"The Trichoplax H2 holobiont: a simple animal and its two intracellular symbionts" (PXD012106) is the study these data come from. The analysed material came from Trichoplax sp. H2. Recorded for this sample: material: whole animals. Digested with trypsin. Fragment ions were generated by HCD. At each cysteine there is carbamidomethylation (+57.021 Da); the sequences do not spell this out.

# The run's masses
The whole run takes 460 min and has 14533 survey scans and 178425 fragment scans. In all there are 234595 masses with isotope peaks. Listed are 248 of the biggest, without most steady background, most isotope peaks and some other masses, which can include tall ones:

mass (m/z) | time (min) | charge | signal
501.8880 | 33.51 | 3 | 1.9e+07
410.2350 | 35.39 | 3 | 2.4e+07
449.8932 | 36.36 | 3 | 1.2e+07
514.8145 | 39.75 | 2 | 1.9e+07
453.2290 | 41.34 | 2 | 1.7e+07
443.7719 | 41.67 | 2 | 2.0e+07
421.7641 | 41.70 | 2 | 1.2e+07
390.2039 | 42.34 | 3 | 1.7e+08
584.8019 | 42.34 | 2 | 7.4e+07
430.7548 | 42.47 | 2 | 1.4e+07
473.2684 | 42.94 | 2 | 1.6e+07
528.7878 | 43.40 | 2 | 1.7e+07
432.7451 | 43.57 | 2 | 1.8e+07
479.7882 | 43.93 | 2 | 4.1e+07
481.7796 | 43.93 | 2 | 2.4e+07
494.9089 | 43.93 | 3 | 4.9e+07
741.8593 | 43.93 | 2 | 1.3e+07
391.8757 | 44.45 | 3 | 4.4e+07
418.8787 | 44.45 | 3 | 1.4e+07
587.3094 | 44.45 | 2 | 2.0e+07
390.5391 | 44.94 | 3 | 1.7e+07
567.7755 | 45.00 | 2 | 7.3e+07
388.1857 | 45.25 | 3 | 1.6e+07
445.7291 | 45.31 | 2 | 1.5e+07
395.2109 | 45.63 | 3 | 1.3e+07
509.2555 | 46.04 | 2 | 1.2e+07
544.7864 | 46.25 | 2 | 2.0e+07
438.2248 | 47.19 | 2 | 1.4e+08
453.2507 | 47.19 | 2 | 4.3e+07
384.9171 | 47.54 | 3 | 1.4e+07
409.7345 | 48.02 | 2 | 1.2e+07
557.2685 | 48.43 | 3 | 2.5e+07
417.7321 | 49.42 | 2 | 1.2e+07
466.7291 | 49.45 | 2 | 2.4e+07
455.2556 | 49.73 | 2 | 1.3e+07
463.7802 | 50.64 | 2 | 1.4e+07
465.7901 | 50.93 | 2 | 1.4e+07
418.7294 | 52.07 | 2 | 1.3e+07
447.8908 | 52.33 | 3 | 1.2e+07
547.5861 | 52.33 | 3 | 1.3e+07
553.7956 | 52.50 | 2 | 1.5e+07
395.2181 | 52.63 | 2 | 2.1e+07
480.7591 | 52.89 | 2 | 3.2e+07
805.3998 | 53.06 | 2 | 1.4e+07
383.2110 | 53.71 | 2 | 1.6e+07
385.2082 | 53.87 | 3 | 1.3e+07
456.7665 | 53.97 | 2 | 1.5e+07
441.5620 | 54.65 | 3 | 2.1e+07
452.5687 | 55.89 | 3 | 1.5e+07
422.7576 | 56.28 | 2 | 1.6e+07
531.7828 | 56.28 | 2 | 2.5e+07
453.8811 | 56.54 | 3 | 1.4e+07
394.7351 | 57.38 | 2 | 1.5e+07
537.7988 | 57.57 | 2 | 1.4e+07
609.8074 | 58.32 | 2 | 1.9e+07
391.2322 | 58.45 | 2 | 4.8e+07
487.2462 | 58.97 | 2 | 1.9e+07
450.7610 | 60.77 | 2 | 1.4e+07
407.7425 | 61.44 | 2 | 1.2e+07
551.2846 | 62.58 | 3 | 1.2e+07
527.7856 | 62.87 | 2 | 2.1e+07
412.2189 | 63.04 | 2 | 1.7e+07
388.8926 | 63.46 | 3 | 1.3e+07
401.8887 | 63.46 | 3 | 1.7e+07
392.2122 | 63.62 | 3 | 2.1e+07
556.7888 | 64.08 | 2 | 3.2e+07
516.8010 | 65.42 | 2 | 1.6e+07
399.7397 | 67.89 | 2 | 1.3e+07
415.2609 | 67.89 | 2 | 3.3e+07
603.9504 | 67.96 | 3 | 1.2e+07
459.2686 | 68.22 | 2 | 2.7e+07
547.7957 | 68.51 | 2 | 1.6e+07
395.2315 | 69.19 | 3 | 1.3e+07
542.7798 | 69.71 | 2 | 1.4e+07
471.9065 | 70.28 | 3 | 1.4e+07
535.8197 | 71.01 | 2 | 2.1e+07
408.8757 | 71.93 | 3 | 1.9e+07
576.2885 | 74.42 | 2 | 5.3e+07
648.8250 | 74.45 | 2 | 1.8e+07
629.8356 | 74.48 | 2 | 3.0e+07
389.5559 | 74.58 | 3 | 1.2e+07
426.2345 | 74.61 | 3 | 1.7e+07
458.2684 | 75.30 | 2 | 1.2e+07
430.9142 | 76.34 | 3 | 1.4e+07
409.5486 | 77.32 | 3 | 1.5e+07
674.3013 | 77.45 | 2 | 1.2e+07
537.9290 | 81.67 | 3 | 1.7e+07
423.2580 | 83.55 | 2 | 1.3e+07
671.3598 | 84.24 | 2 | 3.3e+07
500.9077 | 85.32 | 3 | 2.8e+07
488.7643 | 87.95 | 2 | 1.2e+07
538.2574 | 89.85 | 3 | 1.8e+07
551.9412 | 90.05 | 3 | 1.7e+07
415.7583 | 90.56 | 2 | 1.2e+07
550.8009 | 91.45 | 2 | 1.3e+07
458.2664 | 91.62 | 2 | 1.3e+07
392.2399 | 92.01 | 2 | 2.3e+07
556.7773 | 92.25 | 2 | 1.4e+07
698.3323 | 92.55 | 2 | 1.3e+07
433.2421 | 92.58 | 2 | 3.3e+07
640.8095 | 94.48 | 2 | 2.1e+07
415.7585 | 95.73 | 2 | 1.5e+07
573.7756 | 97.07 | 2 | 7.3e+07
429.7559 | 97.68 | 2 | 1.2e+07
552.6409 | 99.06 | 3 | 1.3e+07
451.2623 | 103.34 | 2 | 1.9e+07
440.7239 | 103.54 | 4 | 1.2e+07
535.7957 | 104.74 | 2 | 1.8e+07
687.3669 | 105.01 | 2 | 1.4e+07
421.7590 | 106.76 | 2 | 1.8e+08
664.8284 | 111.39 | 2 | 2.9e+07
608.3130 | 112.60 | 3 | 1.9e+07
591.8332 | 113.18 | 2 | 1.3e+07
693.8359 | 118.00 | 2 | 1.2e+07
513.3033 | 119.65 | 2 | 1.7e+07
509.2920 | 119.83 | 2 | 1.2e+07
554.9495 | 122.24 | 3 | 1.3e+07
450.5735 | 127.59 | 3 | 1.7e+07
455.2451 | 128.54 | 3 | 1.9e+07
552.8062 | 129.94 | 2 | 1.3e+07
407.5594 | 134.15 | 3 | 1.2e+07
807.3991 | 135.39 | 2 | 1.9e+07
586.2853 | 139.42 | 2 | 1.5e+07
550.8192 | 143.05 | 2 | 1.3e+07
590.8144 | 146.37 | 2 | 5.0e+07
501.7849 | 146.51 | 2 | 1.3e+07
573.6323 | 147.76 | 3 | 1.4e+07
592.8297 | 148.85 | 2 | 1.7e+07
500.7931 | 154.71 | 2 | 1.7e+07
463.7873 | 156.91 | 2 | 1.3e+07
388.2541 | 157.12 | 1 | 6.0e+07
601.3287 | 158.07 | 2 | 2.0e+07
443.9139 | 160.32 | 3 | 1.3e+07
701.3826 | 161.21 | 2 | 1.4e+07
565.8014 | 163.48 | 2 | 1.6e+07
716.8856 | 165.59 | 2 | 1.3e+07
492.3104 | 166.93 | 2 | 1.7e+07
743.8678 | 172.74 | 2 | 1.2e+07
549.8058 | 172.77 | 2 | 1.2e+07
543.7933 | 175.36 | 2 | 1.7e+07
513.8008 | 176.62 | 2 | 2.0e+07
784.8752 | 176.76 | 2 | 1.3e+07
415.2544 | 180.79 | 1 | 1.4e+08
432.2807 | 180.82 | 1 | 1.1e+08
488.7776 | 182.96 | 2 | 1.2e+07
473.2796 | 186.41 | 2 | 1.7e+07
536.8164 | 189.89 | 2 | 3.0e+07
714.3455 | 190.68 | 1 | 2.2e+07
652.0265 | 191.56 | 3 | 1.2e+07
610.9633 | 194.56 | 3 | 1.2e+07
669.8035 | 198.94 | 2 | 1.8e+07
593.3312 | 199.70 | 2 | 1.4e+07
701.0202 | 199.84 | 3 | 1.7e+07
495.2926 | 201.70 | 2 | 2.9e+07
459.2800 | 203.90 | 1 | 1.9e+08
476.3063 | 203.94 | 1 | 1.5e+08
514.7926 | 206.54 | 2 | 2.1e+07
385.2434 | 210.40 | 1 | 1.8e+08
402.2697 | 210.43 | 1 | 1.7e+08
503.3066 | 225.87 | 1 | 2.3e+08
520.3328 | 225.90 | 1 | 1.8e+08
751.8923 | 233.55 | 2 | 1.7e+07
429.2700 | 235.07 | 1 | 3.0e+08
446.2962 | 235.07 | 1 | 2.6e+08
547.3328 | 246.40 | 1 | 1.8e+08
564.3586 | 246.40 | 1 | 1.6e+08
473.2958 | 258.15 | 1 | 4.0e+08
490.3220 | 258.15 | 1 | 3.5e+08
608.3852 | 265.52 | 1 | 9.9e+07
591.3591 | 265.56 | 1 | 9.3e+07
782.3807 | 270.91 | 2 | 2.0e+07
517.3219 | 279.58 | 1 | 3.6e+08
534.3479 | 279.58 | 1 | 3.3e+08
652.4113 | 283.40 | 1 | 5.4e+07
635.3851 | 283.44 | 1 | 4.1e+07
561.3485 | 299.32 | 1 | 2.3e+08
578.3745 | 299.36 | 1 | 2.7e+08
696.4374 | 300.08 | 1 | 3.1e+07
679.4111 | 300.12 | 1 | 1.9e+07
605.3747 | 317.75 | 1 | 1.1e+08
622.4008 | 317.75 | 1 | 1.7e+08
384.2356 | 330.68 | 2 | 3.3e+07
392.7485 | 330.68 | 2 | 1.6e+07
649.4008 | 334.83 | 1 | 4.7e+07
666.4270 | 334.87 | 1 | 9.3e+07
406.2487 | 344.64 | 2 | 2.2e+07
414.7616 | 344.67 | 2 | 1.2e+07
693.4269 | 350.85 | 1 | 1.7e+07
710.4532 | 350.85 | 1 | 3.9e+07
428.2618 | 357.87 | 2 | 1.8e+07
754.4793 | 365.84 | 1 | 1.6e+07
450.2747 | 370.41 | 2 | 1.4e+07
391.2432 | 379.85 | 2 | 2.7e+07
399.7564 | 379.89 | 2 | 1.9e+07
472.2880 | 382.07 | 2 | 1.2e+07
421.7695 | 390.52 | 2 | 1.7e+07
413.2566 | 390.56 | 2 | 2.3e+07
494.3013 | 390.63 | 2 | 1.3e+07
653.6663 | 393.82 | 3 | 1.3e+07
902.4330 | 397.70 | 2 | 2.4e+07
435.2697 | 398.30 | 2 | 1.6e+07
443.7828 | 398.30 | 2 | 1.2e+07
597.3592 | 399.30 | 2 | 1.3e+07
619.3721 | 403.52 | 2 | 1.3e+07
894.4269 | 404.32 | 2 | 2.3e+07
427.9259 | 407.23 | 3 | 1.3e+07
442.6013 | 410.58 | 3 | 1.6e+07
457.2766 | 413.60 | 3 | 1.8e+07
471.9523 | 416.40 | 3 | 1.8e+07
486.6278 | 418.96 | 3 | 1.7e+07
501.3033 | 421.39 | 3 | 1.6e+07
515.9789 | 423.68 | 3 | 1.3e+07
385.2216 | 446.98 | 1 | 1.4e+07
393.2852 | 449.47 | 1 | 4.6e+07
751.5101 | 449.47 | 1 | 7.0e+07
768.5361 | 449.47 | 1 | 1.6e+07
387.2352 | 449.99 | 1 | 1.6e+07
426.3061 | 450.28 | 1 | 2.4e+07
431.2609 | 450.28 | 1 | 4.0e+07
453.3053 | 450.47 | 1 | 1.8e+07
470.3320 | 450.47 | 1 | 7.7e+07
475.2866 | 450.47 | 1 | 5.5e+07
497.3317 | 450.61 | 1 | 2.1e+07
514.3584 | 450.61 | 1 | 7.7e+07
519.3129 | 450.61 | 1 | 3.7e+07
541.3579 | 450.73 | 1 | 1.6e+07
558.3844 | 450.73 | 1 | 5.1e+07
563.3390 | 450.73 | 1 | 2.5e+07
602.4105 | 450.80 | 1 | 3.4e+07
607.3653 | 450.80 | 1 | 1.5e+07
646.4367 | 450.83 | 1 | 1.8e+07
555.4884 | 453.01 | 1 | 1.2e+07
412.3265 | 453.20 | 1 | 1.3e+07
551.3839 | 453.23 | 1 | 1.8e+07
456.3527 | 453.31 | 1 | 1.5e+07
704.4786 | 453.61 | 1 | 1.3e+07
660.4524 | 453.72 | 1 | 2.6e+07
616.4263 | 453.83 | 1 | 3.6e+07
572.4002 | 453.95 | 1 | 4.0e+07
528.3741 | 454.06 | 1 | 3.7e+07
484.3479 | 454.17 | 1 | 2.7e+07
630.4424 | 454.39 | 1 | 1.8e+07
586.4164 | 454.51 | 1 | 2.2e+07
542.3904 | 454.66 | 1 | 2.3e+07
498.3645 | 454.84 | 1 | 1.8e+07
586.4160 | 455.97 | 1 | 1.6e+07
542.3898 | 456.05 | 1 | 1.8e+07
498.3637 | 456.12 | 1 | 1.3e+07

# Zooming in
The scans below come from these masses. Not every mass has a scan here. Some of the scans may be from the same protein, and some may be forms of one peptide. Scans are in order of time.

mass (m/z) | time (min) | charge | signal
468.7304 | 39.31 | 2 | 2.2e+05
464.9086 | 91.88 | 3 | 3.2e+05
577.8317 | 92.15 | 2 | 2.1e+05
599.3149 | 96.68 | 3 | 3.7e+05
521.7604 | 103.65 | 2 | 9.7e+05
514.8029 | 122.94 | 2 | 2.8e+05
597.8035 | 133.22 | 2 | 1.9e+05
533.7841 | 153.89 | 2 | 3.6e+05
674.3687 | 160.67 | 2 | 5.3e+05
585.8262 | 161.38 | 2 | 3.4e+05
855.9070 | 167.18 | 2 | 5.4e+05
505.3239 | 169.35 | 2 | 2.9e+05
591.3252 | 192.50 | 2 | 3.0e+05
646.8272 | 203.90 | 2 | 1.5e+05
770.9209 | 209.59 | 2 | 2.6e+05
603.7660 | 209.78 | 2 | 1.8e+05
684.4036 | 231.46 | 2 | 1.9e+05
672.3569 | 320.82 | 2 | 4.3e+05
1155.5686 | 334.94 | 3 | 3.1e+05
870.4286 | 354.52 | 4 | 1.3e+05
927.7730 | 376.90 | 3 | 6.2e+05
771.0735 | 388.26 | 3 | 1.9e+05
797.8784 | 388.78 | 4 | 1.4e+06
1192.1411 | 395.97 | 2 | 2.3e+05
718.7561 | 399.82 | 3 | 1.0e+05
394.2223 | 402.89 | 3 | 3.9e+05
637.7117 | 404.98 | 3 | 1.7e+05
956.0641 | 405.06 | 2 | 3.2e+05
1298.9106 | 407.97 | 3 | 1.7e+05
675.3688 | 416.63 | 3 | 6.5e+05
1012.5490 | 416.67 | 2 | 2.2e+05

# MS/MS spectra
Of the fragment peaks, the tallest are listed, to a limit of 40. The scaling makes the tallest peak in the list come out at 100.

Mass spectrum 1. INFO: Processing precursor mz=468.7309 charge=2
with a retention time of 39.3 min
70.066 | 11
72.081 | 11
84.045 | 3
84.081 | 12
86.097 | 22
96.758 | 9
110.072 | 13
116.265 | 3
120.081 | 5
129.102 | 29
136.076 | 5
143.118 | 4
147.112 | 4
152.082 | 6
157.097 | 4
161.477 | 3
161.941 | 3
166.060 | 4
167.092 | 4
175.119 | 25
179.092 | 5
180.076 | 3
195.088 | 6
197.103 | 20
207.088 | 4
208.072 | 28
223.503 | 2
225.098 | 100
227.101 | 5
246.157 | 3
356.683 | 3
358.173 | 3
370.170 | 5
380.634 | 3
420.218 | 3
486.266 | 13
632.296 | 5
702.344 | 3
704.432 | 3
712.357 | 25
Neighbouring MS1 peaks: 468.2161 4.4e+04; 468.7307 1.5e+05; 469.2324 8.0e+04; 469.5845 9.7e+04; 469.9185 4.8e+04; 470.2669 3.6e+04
Peak annotations:
mz,ion
70.07,immonium P
72.08,immonium V
84.05,immonium E-H2O
110.07,immonium H
175.12,y1
197.10,a2
207.09,b2-H2O
225.10,b2
227.10,int. PE
356.68,y6 2+
370.17,y3-NH3
486.27,y4
712.36,y6
Assignment: SHPEVPDR (80%)
From: Histone deacetylase domain-containing protein (TRIADDRAFT_56890, B3RWV4, Trichoplax adhaerens), if the peptide is right

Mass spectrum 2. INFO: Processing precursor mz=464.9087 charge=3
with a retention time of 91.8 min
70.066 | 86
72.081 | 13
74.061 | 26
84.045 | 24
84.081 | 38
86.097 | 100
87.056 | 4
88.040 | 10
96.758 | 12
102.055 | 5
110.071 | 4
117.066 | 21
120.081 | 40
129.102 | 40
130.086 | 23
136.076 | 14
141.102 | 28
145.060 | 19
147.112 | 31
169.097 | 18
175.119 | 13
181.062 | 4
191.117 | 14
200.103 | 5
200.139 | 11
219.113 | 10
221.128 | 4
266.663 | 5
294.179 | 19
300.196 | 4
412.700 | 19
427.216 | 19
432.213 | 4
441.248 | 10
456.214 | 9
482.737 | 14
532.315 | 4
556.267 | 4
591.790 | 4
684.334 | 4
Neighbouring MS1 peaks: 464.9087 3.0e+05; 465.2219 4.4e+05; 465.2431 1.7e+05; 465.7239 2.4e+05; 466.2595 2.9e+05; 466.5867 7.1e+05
Peak annotations:
mz,ion
70.07,immonium P
74.06,immonium T
84.05,immonium Q-NH3
84.08,immonium K-NH3
86.10,immonium L/I
88.04,immonium D
120.08,immonium F
175.12,y1
266.66,y4 2+
427.22,y11 3+
432.21,y7 2+
482.74,y8 2+
532.32,y4
556.27,y9 2+
591.79,y10 2+
Assignment: LPAFTTDDTQKR (99%)
From: Histone deacetylase domain-containing protein (TRIADDRAFT_56890, B3RWV4, Trichoplax adhaerens)

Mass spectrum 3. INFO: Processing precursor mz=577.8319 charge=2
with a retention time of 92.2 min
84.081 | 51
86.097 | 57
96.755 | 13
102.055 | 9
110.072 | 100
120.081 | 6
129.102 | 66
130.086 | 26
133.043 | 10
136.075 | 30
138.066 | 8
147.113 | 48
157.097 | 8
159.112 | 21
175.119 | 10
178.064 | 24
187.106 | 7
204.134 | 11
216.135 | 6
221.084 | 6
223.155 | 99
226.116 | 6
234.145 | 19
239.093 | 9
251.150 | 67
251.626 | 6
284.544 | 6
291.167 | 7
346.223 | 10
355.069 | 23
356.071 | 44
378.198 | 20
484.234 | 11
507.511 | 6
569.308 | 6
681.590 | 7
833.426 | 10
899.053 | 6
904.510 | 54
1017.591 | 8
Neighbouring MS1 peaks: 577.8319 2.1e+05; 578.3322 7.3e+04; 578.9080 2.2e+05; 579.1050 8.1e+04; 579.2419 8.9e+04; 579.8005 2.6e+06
Peak annotations:
mz,ion
84.08,immonium K-NH3
86.10,immonium L/I
110.07,immonium H
129.10,y1-H2O
130.09,y1-NH3
147.11,y1
187.11,y2-NH3
204.13,y2
223.16,a2
251.15,b2
291.17,y3
346.22,b3-H2O
378.20,y4
904.51,y9
1017.59,y10
Assignment: HILTQLASSGK (99%)
From: Uncharacterized protein (TRIADDRAFT_22620, B3RS02, Trichoplax adhaerens)

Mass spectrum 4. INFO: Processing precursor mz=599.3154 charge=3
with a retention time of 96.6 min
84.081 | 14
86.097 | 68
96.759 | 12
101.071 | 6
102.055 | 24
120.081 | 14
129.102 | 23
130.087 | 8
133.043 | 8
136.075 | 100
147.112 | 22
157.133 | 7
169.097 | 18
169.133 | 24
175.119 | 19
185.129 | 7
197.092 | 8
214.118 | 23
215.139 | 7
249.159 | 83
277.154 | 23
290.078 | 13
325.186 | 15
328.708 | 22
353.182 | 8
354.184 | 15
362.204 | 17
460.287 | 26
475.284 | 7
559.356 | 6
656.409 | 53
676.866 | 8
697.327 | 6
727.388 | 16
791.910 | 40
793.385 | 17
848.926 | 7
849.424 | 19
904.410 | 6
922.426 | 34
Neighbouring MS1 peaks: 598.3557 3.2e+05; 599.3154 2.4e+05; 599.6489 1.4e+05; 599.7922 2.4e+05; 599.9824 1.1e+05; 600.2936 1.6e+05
Peak annotations:
mz,ion
86.10,immonium L/I
102.06,immonium E
175.12,y1
197.09,b2-NH3
214.12,b2
328.71,y6 2+
460.29,y4
559.36,y5
656.41,y6
676.87,y12 2+
697.33,b6-NH3
727.39,y13 2+
791.91,y14 2+
848.93,y15 2+
Assignment: VNETNREPAEPVTLAR (99%)
From: HotDog ACOT-type domain-containing protein (TRIADDRAFT_58305, B3S1I8, Trichoplax adhaerens)
Probably mixed in: YLECSALSQK, 2+, precursor 599.79. Ions: y1 147.11, b2 277.15, y3 362.20, y4 475.28, y7 793.39, y8 922.43

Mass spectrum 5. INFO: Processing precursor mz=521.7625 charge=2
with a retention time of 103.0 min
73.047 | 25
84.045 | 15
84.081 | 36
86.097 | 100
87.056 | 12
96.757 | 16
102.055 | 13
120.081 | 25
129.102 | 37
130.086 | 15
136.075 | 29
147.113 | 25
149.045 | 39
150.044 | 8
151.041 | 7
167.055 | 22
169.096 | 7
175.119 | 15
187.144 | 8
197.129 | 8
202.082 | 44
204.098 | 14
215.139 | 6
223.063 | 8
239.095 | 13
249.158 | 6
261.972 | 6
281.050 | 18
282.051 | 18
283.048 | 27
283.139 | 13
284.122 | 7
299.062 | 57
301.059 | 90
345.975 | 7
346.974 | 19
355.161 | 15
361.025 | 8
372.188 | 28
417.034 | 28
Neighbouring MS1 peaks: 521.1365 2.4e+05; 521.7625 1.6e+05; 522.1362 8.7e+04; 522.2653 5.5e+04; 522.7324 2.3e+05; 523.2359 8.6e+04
Peak annotations:
mz,ion
86.10,immonium L/I
87.06,immonium N
202.08,b2
204.10,y2
283.14,int. PAN
355.16,b4-NH3
372.19,b4
Assignment: SNIGPTTPANA (90%)
From: VPS10 domain-containing protein (TRIADDRAFT_64119, B3S340, Trichoplax adhaerens)

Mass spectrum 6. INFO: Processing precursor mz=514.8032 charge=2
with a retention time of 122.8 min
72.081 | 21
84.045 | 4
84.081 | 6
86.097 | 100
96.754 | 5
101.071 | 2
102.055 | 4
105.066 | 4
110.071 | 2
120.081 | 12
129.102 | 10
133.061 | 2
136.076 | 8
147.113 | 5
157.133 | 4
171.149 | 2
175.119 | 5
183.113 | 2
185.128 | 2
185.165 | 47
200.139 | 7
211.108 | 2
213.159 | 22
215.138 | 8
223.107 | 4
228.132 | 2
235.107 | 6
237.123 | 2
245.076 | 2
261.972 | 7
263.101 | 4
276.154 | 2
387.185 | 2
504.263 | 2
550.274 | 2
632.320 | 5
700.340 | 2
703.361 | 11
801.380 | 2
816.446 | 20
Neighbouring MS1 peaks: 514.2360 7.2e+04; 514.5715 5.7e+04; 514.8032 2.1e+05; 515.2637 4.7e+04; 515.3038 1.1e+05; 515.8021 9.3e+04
Peak annotations:
mz,ion
72.08,immonium V
84.05,immonium E-H2O
84.08,immonium K-NH3
86.10,immonium L/I
101.07,immonium Q
102.06,immonium E
129.10,y1-H2O
147.11,y1
157.13,int. LA-CO
185.13,int. LA
185.17,a2
200.14,int. QV-CO
213.16,b2
228.13,int. QV
276.15,y2
387.19,y3-H2O
504.26,y4
632.32,y5
703.36,y6
816.45,y7
Assignment: LVLAQVEEK (99%)
From: Uncharacterized protein (TRIADDRAFT_56068, B3RTW4, Trichoplax adhaerens)

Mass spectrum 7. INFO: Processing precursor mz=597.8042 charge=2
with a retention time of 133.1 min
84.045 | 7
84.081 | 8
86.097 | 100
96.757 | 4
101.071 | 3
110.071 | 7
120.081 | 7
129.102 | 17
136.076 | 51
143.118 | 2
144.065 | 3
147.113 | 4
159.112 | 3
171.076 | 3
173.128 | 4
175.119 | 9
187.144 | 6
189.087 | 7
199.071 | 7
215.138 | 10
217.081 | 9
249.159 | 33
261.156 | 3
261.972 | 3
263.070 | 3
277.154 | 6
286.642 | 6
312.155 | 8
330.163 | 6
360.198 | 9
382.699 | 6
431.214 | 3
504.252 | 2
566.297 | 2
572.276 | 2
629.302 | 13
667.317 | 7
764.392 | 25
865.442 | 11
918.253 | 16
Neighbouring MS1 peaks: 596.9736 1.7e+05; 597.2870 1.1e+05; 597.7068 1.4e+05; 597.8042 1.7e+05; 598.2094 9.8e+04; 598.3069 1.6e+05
Peak annotations:
mz,ion
84.08,immonium K-NH3
86.10,immonium L/I
120.08,immonium F
129.10,y1-H2O
147.11,y1
187.14,int. TI-CO
189.09,a2
199.07,b2-H2O
215.14,int. TI
217.08,b2
261.16,y2
312.16,b3-H2O
330.16,b3
382.70,y7 2+
431.21,b4
566.30,y5
629.30,b6
764.39,y7
865.44,y8
Assignment: DTITPTFSANK (99%)
From: Cytochrome P450 (TRIADDRAFT_55167, B3RU60, Trichoplax adhaerens)

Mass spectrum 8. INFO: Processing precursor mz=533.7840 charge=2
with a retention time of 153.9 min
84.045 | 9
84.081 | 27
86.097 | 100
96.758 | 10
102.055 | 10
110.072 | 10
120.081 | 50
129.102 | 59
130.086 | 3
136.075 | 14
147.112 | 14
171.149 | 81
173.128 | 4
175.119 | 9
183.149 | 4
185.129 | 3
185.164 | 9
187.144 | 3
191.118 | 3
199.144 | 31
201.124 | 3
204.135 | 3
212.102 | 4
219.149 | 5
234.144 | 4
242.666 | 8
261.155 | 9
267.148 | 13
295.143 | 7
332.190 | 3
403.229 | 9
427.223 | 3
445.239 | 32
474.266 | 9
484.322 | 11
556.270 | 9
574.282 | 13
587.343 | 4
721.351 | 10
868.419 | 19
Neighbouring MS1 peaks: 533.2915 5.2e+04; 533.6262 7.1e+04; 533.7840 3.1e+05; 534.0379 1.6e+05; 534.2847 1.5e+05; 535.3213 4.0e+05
Peak annotations:
mz,ion
84.05,immonium E-H2O
84.08,immonium K-NH3
102.06,immonium E
120.08,immonium F
129.10,y1-H2O
130.09,y1-NH3
147.11,y1
171.15,a2
199.14,b2
212.10,int. PN
234.14,y2
267.15,int. FF-CO
295.14,int. FF
445.24,y4
556.27,y5-H2O
574.28,y5
721.35,y6
868.42,y7
Assignment: VVFFEPNSK (99%)
From: pantothenate kinase (TRIADDRAFT_61521, B3SB80, Trichoplax adhaerens)

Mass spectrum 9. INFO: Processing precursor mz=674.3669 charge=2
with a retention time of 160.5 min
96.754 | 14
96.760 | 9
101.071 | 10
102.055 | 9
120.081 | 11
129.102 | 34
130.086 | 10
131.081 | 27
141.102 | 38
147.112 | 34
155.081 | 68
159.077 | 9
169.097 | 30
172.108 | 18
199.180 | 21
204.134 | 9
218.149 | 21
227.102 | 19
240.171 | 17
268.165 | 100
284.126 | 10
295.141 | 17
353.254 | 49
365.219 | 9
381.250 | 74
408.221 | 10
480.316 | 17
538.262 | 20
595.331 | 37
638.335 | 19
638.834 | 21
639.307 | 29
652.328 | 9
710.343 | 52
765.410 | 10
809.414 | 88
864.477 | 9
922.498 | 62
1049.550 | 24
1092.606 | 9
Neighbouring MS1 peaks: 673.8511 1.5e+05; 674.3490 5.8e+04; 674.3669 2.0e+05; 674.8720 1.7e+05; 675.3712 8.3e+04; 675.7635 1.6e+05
Peak annotations:
mz,ion
129.10,y1-H2O
130.09,y1-NH3
131.08,a2
147.11,y1
159.08,b2
204.13,y2
268.17,int. PGL
295.14,b4-H2O
381.25,int. PGLI
408.22,b5-H2O
480.32,int. PGLIV
538.26,y5
595.33,y12 2+
639.31,y6
710.34,y7
809.41,y8
922.50,y9
1092.61,y11
Assignment: SAPGLIVATGNYGK (99%)
From: VPS10 domain-containing protein (TRIADDRAFT_64119, B3S340, Trichoplax adhaerens)
Probably mixed in: APEGQVITADFAK, 2+, precursor 673.85. Ions: b2 169.10, y2 218.15, y3 365.22, y6 652.33, y7 765.41, y8 864.48

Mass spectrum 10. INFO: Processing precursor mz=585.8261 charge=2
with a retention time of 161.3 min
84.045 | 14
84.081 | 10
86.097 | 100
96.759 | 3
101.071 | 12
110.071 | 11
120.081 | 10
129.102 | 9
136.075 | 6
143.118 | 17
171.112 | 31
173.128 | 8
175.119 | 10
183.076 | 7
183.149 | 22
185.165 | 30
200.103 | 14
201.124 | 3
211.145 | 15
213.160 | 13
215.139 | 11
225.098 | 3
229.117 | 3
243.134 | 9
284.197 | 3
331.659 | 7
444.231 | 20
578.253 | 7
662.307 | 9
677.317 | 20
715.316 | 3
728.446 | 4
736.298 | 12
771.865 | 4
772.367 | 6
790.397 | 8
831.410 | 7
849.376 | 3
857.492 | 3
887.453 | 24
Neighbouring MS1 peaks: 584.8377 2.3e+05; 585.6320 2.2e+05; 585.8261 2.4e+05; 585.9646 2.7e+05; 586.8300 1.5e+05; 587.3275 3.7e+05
Peak annotations:
mz,ion
86.10,immonium L/I
143.12,a2
171.11,b2
175.12,y1
183.15,int. LP-CO
185.17,int. VL-CO
211.15,int. LP
213.16,int. VL
284.20,b3
444.23,y8 2+
578.25,y5
677.32,y6
790.40,y7
887.45,y8
Assignment: AVLPIVDNSSR (99%)
From: a variant or close relative of Cytochrome P450 (TRIADDRAFT_55167, B3RU60, Trichoplax adhaerens)

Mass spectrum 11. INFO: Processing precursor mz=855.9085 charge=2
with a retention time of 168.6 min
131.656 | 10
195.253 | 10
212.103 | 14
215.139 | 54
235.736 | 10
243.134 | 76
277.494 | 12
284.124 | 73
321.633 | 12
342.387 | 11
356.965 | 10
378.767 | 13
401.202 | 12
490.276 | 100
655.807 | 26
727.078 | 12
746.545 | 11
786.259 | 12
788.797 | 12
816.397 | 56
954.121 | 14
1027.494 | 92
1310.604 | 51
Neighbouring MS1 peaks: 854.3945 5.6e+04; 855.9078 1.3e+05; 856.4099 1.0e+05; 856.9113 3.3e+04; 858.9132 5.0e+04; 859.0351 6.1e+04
Peak annotations:
mz,ion
212.10,int. PN
215.14,a2
243.13,b2
284.12,int. PAD
401.20,b4
490.28,y4
655.81,y12 2+
816.40,y7
1027.49,y9
1310.60,y12
Assignment: IEGTPADPNPNDPFAR (90%)
From: Uncharacterized protein (TRIADDRAFT_22620, B3RS02, Trichoplax adhaerens)

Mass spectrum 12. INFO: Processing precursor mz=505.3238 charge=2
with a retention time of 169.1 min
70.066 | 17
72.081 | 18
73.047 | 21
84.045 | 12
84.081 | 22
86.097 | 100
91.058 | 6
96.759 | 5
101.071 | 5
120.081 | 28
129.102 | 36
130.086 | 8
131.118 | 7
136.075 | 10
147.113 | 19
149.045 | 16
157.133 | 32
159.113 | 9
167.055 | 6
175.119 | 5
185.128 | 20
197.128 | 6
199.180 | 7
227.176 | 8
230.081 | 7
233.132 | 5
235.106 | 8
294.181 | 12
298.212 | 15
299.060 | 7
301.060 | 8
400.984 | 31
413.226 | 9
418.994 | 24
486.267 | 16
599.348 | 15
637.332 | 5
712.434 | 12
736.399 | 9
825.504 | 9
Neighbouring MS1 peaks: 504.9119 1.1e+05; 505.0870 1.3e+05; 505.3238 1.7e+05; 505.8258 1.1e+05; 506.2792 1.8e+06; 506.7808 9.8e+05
Peak annotations:
mz,ion
70.07,immonium P
84.05,immonium Q-NH3
84.08,immonium K-NH3
86.10,immonium L/I
101.07,immonium Q
129.10,y1-H2O
130.09,y1-NH3
147.11,y1
157.13,a2
185.13,b2
199.18,int. II-CO
227.18,int. II
298.21,b3
486.27,y5
599.35,y6
712.43,y7
Assignment: AIILIGGPQK (99%)
From: Uncharacterized protein (TRIADDRAFT_22620, B3RS02, Trichoplax adhaerens)

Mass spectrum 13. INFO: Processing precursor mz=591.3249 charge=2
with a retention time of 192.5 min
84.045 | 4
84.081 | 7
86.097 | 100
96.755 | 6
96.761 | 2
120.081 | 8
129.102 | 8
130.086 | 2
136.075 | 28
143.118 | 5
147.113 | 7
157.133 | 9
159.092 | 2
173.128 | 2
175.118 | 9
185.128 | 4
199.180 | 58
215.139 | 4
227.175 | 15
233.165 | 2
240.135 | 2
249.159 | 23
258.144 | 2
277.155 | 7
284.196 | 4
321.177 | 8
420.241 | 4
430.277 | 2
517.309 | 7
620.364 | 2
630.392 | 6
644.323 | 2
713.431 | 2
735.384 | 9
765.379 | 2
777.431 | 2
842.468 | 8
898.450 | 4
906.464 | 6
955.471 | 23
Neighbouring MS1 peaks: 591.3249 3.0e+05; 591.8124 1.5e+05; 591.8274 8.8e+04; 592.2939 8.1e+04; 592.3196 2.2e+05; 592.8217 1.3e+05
Peak annotations:
mz,ion
84.08,immonium K-NH3
86.10,immonium L/I
129.10,y1-H2O
130.09,y1-NH3
136.08,immonium Y
147.11,y1
199.18,a2
227.18,b2
284.20,b3
321.18,y3
420.24,y4
620.36,y6
735.38,y7
898.45,y8
955.47,y9
Assignment: LLGYDSLVSSK (99%)
From: VPS10 domain-containing protein (TRIADDRAFT_64119, B3S340, Trichoplax adhaerens)
Probably mixed in: YIEM[Oxidation]ISAAIR, 2+, precursor 591.81. Ions: y1 175.12, b2 277.16, y4 430.28, y5 517.31, y6 630.39, y7 777.43, y8 906.46

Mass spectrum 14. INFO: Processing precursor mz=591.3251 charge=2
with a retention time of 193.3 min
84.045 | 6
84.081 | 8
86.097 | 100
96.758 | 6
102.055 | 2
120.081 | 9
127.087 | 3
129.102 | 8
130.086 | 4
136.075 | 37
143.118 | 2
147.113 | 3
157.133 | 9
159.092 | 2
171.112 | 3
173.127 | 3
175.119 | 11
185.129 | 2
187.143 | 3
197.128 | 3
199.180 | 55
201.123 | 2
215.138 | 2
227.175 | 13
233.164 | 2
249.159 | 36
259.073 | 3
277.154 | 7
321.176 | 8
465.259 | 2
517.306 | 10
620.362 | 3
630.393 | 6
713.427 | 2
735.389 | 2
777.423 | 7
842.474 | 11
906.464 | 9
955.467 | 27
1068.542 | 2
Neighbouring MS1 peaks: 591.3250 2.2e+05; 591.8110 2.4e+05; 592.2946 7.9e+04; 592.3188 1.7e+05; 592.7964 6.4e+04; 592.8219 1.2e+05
The same precursor as scan 13. Recurring here: scan 13's b2, y1, y3, y6, y7 and y9.
Peak annotations:
mz,ion
84.08,immonium K-NH3
86.10,immonium L/I
129.10,y1-H2O
130.09,y1-NH3
136.08,immonium Y
143.12,int. LG-CO
147.11,y1
171.11,int. LG
173.13,int. SL-CO
199.18,a2
201.12,int. SL
227.18,b2
321.18,y3
620.36,y6
735.39,y7
955.47,y9
1068.54,y10
Assignment: LLGYDSLVSSK (99%)
From: VPS10 domain-containing protein (TRIADDRAFT_64119, B3S340, Trichoplax adhaerens)
Probably mixed in: YIEM[Oxidation]ISAAIR, 2+, precursor 591.81. Ions: y1 175.12, b2 277.15, y5 517.31, y6 630.39, y7 777.42, y8 906.46

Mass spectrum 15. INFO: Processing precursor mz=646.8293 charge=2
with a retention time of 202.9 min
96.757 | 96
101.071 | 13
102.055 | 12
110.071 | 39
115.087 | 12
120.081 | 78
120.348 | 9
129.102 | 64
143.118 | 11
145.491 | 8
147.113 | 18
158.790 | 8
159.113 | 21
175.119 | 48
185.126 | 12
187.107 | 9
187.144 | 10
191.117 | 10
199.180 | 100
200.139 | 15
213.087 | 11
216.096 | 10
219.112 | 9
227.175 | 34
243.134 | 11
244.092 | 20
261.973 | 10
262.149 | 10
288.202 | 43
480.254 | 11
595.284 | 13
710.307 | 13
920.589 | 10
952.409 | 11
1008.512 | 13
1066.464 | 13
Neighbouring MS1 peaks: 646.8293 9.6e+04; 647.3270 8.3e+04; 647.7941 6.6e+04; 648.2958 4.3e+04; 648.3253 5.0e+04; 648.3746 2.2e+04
Peak annotations:
mz,ion
102.06,immonium E
120.08,immonium F
175.12,y1
199.18,a2
227.18,b2
262.15,y2
480.25,y4
595.28,y5
710.31,y6
1066.46,y9
Assignment: LINEIDDAFSR (99%)
From: Cytochrome P450 (TRIADDRAFT_55167, B3RU60, Trichoplax adhaerens)

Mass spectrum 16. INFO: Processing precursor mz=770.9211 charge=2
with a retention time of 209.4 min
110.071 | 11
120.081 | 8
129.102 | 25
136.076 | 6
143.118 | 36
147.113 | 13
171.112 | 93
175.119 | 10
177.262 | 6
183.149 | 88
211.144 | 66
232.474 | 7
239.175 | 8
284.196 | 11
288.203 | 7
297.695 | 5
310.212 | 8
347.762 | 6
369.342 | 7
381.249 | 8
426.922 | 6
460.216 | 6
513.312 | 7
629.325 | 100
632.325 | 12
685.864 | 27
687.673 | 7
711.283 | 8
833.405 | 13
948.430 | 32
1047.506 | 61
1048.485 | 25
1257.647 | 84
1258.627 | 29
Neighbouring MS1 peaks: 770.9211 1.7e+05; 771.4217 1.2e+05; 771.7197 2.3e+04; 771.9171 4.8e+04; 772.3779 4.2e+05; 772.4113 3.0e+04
Peak annotations:
mz,ion
143.12,a2
171.11,b2
175.12,y1
183.15,int. LP-CO
211.14,int. LP
284.20,b3
288.20,y2
310.21,int. VLP
381.25,b4
629.33,y11 2+
632.33,y5
685.86,y12 2+
833.41,y7
948.43,y8
1047.51,y9
1257.65,y11
Assignment: AVLPIVDNSSQELR (99%)
From: Cytochrome P450 (TRIADDRAFT_55167, B3RU60, Trichoplax adhaerens)

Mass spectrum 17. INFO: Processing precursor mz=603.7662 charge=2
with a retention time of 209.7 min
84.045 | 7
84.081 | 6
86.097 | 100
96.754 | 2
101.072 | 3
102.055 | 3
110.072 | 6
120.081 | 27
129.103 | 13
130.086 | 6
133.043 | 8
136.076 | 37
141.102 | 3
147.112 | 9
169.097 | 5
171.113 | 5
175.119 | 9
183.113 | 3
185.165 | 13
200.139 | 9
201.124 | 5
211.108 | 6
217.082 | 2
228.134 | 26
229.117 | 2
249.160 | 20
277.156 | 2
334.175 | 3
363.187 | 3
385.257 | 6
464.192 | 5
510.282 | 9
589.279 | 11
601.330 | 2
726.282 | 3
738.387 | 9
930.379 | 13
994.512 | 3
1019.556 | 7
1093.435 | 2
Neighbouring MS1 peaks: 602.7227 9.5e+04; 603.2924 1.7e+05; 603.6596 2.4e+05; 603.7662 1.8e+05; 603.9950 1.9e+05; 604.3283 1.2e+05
Peak annotations:
mz,ion
84.05,immonium E-H2O
86.10,immonium L/I
102.06,immonium E
120.08,immonium F
133.04,immonium C(cam)
136.08,immonium Y
175.12,y1
249.16,a2
277.16,b2
334.18,b3
464.19,y3
726.28,y5
930.38,y7
1093.44,y8
Assignment: IYGFFDECR (99%)
From: Serine/threonine-protein phosphatase (TRIADDRAFT_27087, B3RZ51, Trichoplax adhaerens)
Probably mixed in: LNIQASYPAIHTDIPR, 3+, precursor 603.66. Ions: b2 228.13, y3 385.26, y5 601.33, y6 738.39, y9 1019.56

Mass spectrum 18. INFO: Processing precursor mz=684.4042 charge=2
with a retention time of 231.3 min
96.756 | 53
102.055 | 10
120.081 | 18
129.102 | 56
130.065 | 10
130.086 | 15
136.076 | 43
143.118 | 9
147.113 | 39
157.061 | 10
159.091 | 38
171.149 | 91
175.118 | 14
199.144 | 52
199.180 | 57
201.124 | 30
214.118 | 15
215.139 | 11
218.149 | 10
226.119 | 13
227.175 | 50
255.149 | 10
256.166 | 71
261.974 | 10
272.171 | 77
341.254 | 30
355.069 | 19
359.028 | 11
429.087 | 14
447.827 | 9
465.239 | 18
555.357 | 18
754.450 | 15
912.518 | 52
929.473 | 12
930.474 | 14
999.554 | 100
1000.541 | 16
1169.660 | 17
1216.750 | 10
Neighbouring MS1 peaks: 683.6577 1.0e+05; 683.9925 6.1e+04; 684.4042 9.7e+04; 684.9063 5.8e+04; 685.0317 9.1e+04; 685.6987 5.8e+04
Peak annotations:
mz,ion
171.15,a2
175.12,y1
199.14,b2
199.18,int. LL-CO
201.12,int. LS
227.18,int. LL
255.15,y2-NH3
256.17,b3
272.17,y2
555.36,y5
754.45,y7
912.52,y9
999.55,y10
1169.66,y12
Assignment: VVGLSSAAQGLLPR (99%)
From: Ubiquinone biosynthesis protein (TRIADDRAFT_5066, B3RV39, Trichoplax adhaerens)

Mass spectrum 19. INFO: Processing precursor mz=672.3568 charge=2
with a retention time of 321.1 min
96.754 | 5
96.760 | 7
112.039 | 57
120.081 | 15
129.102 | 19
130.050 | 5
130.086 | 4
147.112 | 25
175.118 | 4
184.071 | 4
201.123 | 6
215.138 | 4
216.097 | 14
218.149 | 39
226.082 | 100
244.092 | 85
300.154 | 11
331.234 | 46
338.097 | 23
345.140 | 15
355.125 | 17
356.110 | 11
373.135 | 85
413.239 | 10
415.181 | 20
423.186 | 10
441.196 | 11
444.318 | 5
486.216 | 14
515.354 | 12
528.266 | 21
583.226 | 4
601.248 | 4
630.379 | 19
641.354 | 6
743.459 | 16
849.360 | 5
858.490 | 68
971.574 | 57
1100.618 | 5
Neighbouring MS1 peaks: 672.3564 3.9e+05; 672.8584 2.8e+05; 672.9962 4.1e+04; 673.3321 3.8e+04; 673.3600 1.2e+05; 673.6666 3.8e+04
Peak annotations:
mz,ion
129.10,y1-H2O
130.05,b1
130.09,y1-NH3
147.11,y1
201.12,y2-NH3
216.10,a2
218.15,y2
226.08,b2-H2O
244.09,b2
300.15,int. IDA
331.23,y3
345.14,a3
355.13,b3-H2O
356.11,b3-NH3
373.14,b3
413.24,int. IDAI
415.18,int. DIDA
444.32,y4
486.22,b4
515.35,y5
601.25,b5
630.38,y6
743.46,y7
858.49,y8
971.57,y9
1100.62,y10
Assignment: [Acetyl]-SNELDIDAIIAK (99%)
From: Serine/threonine-protein phosphatase (TRIADDRAFT_27087, B3RZ51, Trichoplax adhaerens)

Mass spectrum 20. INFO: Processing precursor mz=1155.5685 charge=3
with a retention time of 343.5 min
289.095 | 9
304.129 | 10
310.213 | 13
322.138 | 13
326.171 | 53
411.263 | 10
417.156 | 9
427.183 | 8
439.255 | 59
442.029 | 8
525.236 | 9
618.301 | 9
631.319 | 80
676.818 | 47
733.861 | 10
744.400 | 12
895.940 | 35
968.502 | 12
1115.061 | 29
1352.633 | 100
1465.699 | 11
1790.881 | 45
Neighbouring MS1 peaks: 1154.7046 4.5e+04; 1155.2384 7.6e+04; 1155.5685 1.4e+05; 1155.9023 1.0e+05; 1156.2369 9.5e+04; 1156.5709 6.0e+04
Peak annotations: no assignments
Assignment: unidentified

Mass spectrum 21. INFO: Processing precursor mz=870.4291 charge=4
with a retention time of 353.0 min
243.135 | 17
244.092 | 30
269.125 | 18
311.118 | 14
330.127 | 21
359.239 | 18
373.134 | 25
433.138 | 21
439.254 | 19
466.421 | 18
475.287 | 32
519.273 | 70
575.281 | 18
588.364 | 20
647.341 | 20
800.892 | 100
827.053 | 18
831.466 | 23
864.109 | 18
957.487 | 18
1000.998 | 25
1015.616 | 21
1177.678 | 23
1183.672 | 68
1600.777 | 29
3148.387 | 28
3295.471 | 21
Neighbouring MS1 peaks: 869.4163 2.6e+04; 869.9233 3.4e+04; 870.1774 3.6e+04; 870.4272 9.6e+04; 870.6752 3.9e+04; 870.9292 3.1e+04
Peak annotations: no assignments
Assignment: no confident match

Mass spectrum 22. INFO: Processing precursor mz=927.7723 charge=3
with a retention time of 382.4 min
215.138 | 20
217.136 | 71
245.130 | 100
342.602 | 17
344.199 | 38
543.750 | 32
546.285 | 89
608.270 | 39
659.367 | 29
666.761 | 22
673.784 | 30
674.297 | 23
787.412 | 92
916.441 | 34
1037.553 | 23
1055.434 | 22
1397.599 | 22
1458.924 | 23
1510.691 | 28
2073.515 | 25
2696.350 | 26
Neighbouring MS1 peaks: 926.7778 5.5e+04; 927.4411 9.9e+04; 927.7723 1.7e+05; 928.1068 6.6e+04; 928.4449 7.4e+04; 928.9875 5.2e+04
Peak annotations: no assignments
Assignment: unassigned

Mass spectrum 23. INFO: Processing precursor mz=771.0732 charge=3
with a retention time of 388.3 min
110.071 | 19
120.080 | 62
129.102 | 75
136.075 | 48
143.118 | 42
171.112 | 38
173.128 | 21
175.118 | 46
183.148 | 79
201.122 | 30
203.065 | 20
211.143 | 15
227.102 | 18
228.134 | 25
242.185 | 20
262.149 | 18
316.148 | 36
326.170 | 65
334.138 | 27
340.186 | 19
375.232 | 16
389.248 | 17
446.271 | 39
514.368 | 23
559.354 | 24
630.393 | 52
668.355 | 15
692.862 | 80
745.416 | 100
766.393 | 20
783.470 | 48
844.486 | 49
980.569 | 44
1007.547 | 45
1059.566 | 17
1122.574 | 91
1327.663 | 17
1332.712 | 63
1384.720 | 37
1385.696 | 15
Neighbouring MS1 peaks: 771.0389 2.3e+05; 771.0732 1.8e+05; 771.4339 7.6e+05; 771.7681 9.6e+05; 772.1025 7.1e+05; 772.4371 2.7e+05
Peak annotations:
mz,ion
110.07,immonium H
143.12,a2
171.11,b2
175.12,y1
389.25,y3
844.49,y7
1059.57,y9
1327.66,y11
Assignment: VATDEELLIMHSQNLIDTLR (90%)
From: Histone deacetylase domain-containing protein (TRIADDRAFT_56890, B3RWV4, Trichoplax adhaerens)
Probably mixed in: SDIFDAMFPCESKPGDIIIR, 3+, precursor 771.04. Ions: b2 203.07, b3 316.15, y4 514.37, y7 783.47, y12 1384.72

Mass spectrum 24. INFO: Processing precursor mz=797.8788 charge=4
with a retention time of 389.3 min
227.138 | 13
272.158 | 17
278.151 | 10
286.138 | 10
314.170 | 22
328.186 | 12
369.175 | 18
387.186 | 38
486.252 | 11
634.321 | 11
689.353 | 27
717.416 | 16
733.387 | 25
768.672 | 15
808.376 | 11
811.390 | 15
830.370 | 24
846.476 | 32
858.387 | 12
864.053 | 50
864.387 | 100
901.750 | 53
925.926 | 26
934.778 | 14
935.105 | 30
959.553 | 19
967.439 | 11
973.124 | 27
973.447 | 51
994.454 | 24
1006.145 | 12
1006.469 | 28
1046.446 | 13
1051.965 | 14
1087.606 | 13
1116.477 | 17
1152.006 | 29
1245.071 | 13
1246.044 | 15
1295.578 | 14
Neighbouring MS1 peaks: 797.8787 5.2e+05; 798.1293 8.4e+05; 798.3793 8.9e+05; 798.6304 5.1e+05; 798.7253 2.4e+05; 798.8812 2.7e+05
Peak annotations: no assignments
Assignment: unidentified

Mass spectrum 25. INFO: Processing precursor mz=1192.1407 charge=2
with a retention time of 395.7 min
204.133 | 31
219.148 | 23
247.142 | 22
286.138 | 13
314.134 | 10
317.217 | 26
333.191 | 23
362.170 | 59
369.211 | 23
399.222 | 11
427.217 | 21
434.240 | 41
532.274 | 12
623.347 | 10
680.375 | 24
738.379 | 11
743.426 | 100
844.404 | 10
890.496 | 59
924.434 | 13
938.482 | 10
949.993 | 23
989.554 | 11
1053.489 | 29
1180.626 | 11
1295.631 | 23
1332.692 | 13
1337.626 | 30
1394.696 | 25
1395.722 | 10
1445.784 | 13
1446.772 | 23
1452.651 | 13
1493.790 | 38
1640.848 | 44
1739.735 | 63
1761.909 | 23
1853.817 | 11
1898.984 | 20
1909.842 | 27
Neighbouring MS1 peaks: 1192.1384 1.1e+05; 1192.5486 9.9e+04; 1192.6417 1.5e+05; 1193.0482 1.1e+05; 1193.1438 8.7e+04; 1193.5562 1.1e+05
Peak annotations:
mz,ion
204.13,y2
219.15,int. VF-CO
247.14,int. VF
314.13,int. PSE
317.22,y3
369.21,b4-H2O
427.22,int. PSEI
623.35,b6
738.38,b7
743.43,y7
890.50,y8
938.48,b9
989.55,y9
1180.63,b11
1295.63,b12
1332.69,y12
1394.70,b13
1445.78,y13
1493.79,b14
1640.85,b15
Assignment: TLTAVHDSILEDVVFPSEIIGK (75%)

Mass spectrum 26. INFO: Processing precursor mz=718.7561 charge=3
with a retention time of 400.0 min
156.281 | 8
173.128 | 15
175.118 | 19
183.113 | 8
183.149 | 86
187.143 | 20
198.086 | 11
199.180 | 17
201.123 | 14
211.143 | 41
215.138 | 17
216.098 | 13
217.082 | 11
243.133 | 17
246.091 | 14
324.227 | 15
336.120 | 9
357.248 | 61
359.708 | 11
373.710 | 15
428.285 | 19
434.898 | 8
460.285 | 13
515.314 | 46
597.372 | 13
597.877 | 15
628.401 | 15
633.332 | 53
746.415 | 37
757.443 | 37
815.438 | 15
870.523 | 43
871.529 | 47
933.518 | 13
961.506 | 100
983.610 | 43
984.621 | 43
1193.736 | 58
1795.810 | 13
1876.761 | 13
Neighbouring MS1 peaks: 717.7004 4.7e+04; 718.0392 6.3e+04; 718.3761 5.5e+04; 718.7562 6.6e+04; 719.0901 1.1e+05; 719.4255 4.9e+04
Peak annotations:
mz,ion
173.13,int. LS-CO
183.11,int. LS-H2O
183.15,int. PI-CO
198.09,int. SQ-H2O
201.12,int. LS
211.14,int. PI
215.14,int. EI-CO
216.10,int. SQ
243.13,int. EI
324.23,int. PIL
357.25,y3
373.71,b6 2+
428.29,y4
515.31,y5
597.37,y11 2+
597.88,y11 2+ isotope
628.40,y6
633.33,b5
746.42,b6
757.44,y7
815.44,b7-H2O
870.52,y8
871.53,y8 isotope
961.51,b8
983.61,y9
984.62,y9 isotope
1193.74,y11
Assignment: SREIFLSQPILLELSAPLK (99%)
From: Serine/threonine-protein phosphatase (TRIADDRAFT_27087, B3RZ51, Trichoplax adhaerens)

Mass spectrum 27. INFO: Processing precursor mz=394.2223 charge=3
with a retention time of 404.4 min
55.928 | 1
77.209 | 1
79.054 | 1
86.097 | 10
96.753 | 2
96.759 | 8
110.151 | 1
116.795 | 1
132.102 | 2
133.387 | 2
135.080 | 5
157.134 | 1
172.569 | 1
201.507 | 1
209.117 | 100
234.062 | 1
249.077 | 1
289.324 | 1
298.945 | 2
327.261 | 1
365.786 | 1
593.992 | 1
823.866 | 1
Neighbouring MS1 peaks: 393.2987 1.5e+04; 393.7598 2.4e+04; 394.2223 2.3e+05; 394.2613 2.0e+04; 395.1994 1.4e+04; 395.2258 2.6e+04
Peak annotations: no assignments
Assignment: unknown

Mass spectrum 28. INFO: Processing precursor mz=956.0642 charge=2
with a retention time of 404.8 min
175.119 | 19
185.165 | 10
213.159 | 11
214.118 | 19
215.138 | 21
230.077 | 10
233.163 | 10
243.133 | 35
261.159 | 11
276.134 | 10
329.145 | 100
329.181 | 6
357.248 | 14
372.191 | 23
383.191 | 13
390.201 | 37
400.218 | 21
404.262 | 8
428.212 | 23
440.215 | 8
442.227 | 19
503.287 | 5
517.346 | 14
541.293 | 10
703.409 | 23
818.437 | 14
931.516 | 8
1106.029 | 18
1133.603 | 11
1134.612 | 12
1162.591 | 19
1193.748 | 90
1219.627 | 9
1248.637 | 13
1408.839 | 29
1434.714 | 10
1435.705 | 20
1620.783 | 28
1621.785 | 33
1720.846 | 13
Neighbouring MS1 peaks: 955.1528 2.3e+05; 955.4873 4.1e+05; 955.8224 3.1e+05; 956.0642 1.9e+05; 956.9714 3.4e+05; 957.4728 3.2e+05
Against scan 26, this peptide measures about 243.13 Da lighter. The peaks in common include that scan's y3 and y11. Moved by the same mass: that scan's b5 to 390.20 (b3 here), b6 to 503.29 (b4 here).
Peak annotations:
mz,ion
215.14,a2
243.13,b2
329.18,int. LSQ
357.25,y3
372.19,b3-H2O
390.20,b3
503.29,b4
1193.75,y11
1408.84,y13
Assignment: EIFLSQPILLELSAPLK (90%)
From: Serine/threonine-protein phosphatase (TRIADDRAFT_27087, B3RZ51, Trichoplax adhaerens)
Probably mixed in: VNDVILGGTFQVGEWDTTLDADITKR, 3+, precursor 955.15. Ions: y1 175.12, b2 214.12, b3 329.15, y3 404.26, b4 428.21, y4 517.35, b5 541.29, y6 703.41, y7 818.44, y8 931.52, y11 1248.64, y12 1434.71, y14 1620.78

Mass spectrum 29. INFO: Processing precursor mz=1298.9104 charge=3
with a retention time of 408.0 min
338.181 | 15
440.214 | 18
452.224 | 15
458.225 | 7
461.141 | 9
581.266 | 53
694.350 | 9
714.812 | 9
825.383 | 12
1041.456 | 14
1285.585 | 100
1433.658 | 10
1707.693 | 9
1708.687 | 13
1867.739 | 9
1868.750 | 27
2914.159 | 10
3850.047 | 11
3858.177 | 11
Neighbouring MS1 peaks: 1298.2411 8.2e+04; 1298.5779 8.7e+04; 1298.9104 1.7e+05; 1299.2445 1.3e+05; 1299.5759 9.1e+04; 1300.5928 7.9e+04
Peak annotations:
mz,ion
338.18,y2
440.21,b4-H2O
452.22,y3
458.23,b4
461.14,int. CNAD
581.27,y4
694.35,y5
825.38,y6
1041.46,y8
1285.59,y10
1867.74,y14
1868.75,y14 isotope
Assignment: DQITLCNPQALLVCNADVCCDFPFSEMIENYR via the M+2 peak (85%)
From: Uncharacterized protein (TRIADDRAFT_22620, B3RS02, Trichoplax adhaerens)

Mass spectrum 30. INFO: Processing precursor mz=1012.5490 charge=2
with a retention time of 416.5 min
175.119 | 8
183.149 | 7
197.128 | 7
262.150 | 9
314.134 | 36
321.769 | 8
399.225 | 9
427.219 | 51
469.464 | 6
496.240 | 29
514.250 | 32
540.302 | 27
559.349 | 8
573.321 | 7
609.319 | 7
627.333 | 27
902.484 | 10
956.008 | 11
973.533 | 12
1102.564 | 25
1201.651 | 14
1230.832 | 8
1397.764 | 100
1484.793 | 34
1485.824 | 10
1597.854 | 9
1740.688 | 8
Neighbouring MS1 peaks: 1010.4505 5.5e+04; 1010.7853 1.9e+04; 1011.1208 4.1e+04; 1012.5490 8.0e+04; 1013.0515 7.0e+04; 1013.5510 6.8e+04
Peak annotations:
mz,ion
175.12,y1
183.15,a2
197.13,int. PV
262.15,y2
314.13,int. PTD
399.23,a4
427.22,b4
514.25,int. PTDLS
540.30,b5
559.35,y5
609.32,b6-H2O
627.33,b6
902.48,y8
956.01,y18 2+
973.53,y9
1102.56,y10
1201.65,y11
1397.76,y13
1484.79,y14
1597.85,y15
Assignment: IPTDLSPVVEAVEDALLSR (99%)
From: Uncharacterized protein (TRIADDRAFT_56068, B3RTW4, Trichoplax adhaerens)

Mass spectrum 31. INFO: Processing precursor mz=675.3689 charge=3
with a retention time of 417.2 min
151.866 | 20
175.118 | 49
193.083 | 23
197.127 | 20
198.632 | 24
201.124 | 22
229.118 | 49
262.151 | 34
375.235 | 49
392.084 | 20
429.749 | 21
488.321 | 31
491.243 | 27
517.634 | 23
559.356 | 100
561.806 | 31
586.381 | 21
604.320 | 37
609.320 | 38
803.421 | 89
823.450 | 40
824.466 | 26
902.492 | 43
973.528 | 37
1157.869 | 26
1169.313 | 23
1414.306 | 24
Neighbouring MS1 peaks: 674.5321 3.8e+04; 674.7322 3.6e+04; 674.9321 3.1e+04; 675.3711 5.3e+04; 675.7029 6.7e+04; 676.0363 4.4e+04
The same neutral mass as scan 30, at another charge. Recurring here: that scan's y1, y2, y5, y8 and y9.
Peak annotations:
mz,ion
175.12,y1
197.13,int. PV
201.12,int. LS
229.12,int. DL
262.15,y2
375.24,y3
488.32,y4
559.36,y5
609.32,b6-H2O
803.42,y7
823.45,b8
902.49,y8
973.53,y9
Assignment: IPTDLSPVVEAVEDALLSR (99%)
From: Uncharacterized protein (TRIADDRAFT_56068, B3RTW4, Trichoplax adhaerens)

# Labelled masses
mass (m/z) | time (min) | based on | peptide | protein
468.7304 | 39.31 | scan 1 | SHPEVPDR (uncertain) | Histone deacetylase domain-containing protein (B3RWV4), if the peptide is right
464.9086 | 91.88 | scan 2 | LPAFTTDDTQKR | Histone deacetylase domain-containing protein (B3RWV4)
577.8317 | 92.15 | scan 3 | HILTQLASSGK | Uncharacterized protein (B3RS02)
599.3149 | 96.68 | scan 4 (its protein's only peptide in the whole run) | VNETNREPAEPVTLAR | HotDog ACOT-type domain-containing protein (B3S1I8) (rests on one peptide)
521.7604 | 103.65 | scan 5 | SNIGPTTPANA | VPS10 domain-containing protein (B3S340)
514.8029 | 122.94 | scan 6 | LVLAQVEEK | Uncharacterized protein (B3RTW4)
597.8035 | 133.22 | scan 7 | DTITPTFSANK | Cytochrome P450 (B3RU60)
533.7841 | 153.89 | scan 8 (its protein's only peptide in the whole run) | VVFFEPNSK | pantothenate kinase (B3SB80) (rests on one peptide)
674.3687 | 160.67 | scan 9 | SAPGLIVATGNYGK | VPS10 domain-containing protein (B3S340)
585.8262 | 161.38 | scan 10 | AVLPIVDNSSR | a variant or close relative of Cytochrome P450 (B3RU60)
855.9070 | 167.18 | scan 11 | IEGTPADPNPNDPFAR | Uncharacterized protein (B3RS02)
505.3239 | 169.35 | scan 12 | AIILIGGPQK | Uncharacterized protein (B3RS02)
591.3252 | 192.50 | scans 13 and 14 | LLGYDSLVSSK | VPS10 domain-containing protein (B3S340)
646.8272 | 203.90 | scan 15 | LINEIDDAFSR | Cytochrome P450 (B3RU60)
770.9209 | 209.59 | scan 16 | AVLPIVDNSSQELR | Cytochrome P450 (B3RU60)
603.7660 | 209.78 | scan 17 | IYGFFDECR | Serine/threonine-protein phosphatase (B3RZ51)
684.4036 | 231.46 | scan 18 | VVGLSSAAQGLLPR | Ubiquinone biosynthesis protein (B3RV39)
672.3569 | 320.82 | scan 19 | [Acetyl]-SNELDIDAIIAK | Serine/threonine-protein phosphatase (B3RZ51)
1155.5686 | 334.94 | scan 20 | unknown | -
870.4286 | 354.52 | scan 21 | unknown | -
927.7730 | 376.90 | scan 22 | unknown | -
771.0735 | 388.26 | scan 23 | VATDEELLIMHSQNLIDTLR | Histone deacetylase domain-containing protein (B3RWV4)
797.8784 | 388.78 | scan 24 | unknown | -
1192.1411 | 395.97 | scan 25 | TLTAVHDSILEDVVFPSEIIGK (uncertain) | -
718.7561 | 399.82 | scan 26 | SREIFLSQPILLELSAPLK | Serine/threonine-protein phosphatase (B3RZ51)
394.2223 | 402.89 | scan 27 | unknown | -
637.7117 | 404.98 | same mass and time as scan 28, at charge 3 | EIFLSQPILLELSAPLK | Serine/threonine-protein phosphatase (B3RZ51)
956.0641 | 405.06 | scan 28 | EIFLSQPILLELSAPLK | Serine/threonine-protein phosphatase (B3RZ51)
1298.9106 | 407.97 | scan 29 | DQITLCNPQALLVCNADVCCDFPFSEMIENYR via the M+2 peak | Uncharacterized protein (B3RS02)
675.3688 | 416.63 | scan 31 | IPTDLSPVVEAVEDALLSR | Uncharacterized protein (B3RTW4)
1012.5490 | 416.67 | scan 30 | IPTDLSPVVEAVEDALLSR | Uncharacterized protein (B3RTW4)

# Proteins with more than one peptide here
- Scans 2 and 23: 2 peptides of Histone deacetylase domain-containing protein (TRIADDRAFT_56890, B3RWV4, Trichoplax adhaerens). These scans cover residues 79-98 and 362-373 of its 432 residues. Scan 1 may belong here too.
- Scans 3, 11, 12 and 29: 4 peptides of Uncharacterized protein (TRIADDRAFT_22620, B3RS02, Trichoplax adhaerens). These scans cover residues 5-14, 101-132, 229-239 and 357-372 of its 425 residues.
- Scans 5, 9, 13 and 14: 3 peptides of VPS10 domain-containing protein (TRIADDRAFT_64119, B3S340, Trichoplax adhaerens). These scans cover residues 124-148 and 480-490 of its 490 residues.
- Scans 6, 30 and 31: 2 peptides of Uncharacterized protein (TRIADDRAFT_56068, B3RTW4, Trichoplax adhaerens). These scans cover residues 243-251 and 259-277 of its 324 residues.
- Scans 7, 10, 15 and 16: 4 peptides of Cytochrome P450 (TRIADDRAFT_55167, B3RU60, Trichoplax adhaerens) or of its close relatives.
- Scans 17, 19, 26 and 28: 4 peptides of Serine/threonine-protein phosphatase (TRIADDRAFT_27087, B3RZ51, Trichoplax adhaerens). These scans cover residues 2-13, 40-58 and 131-139 of its 323 residues.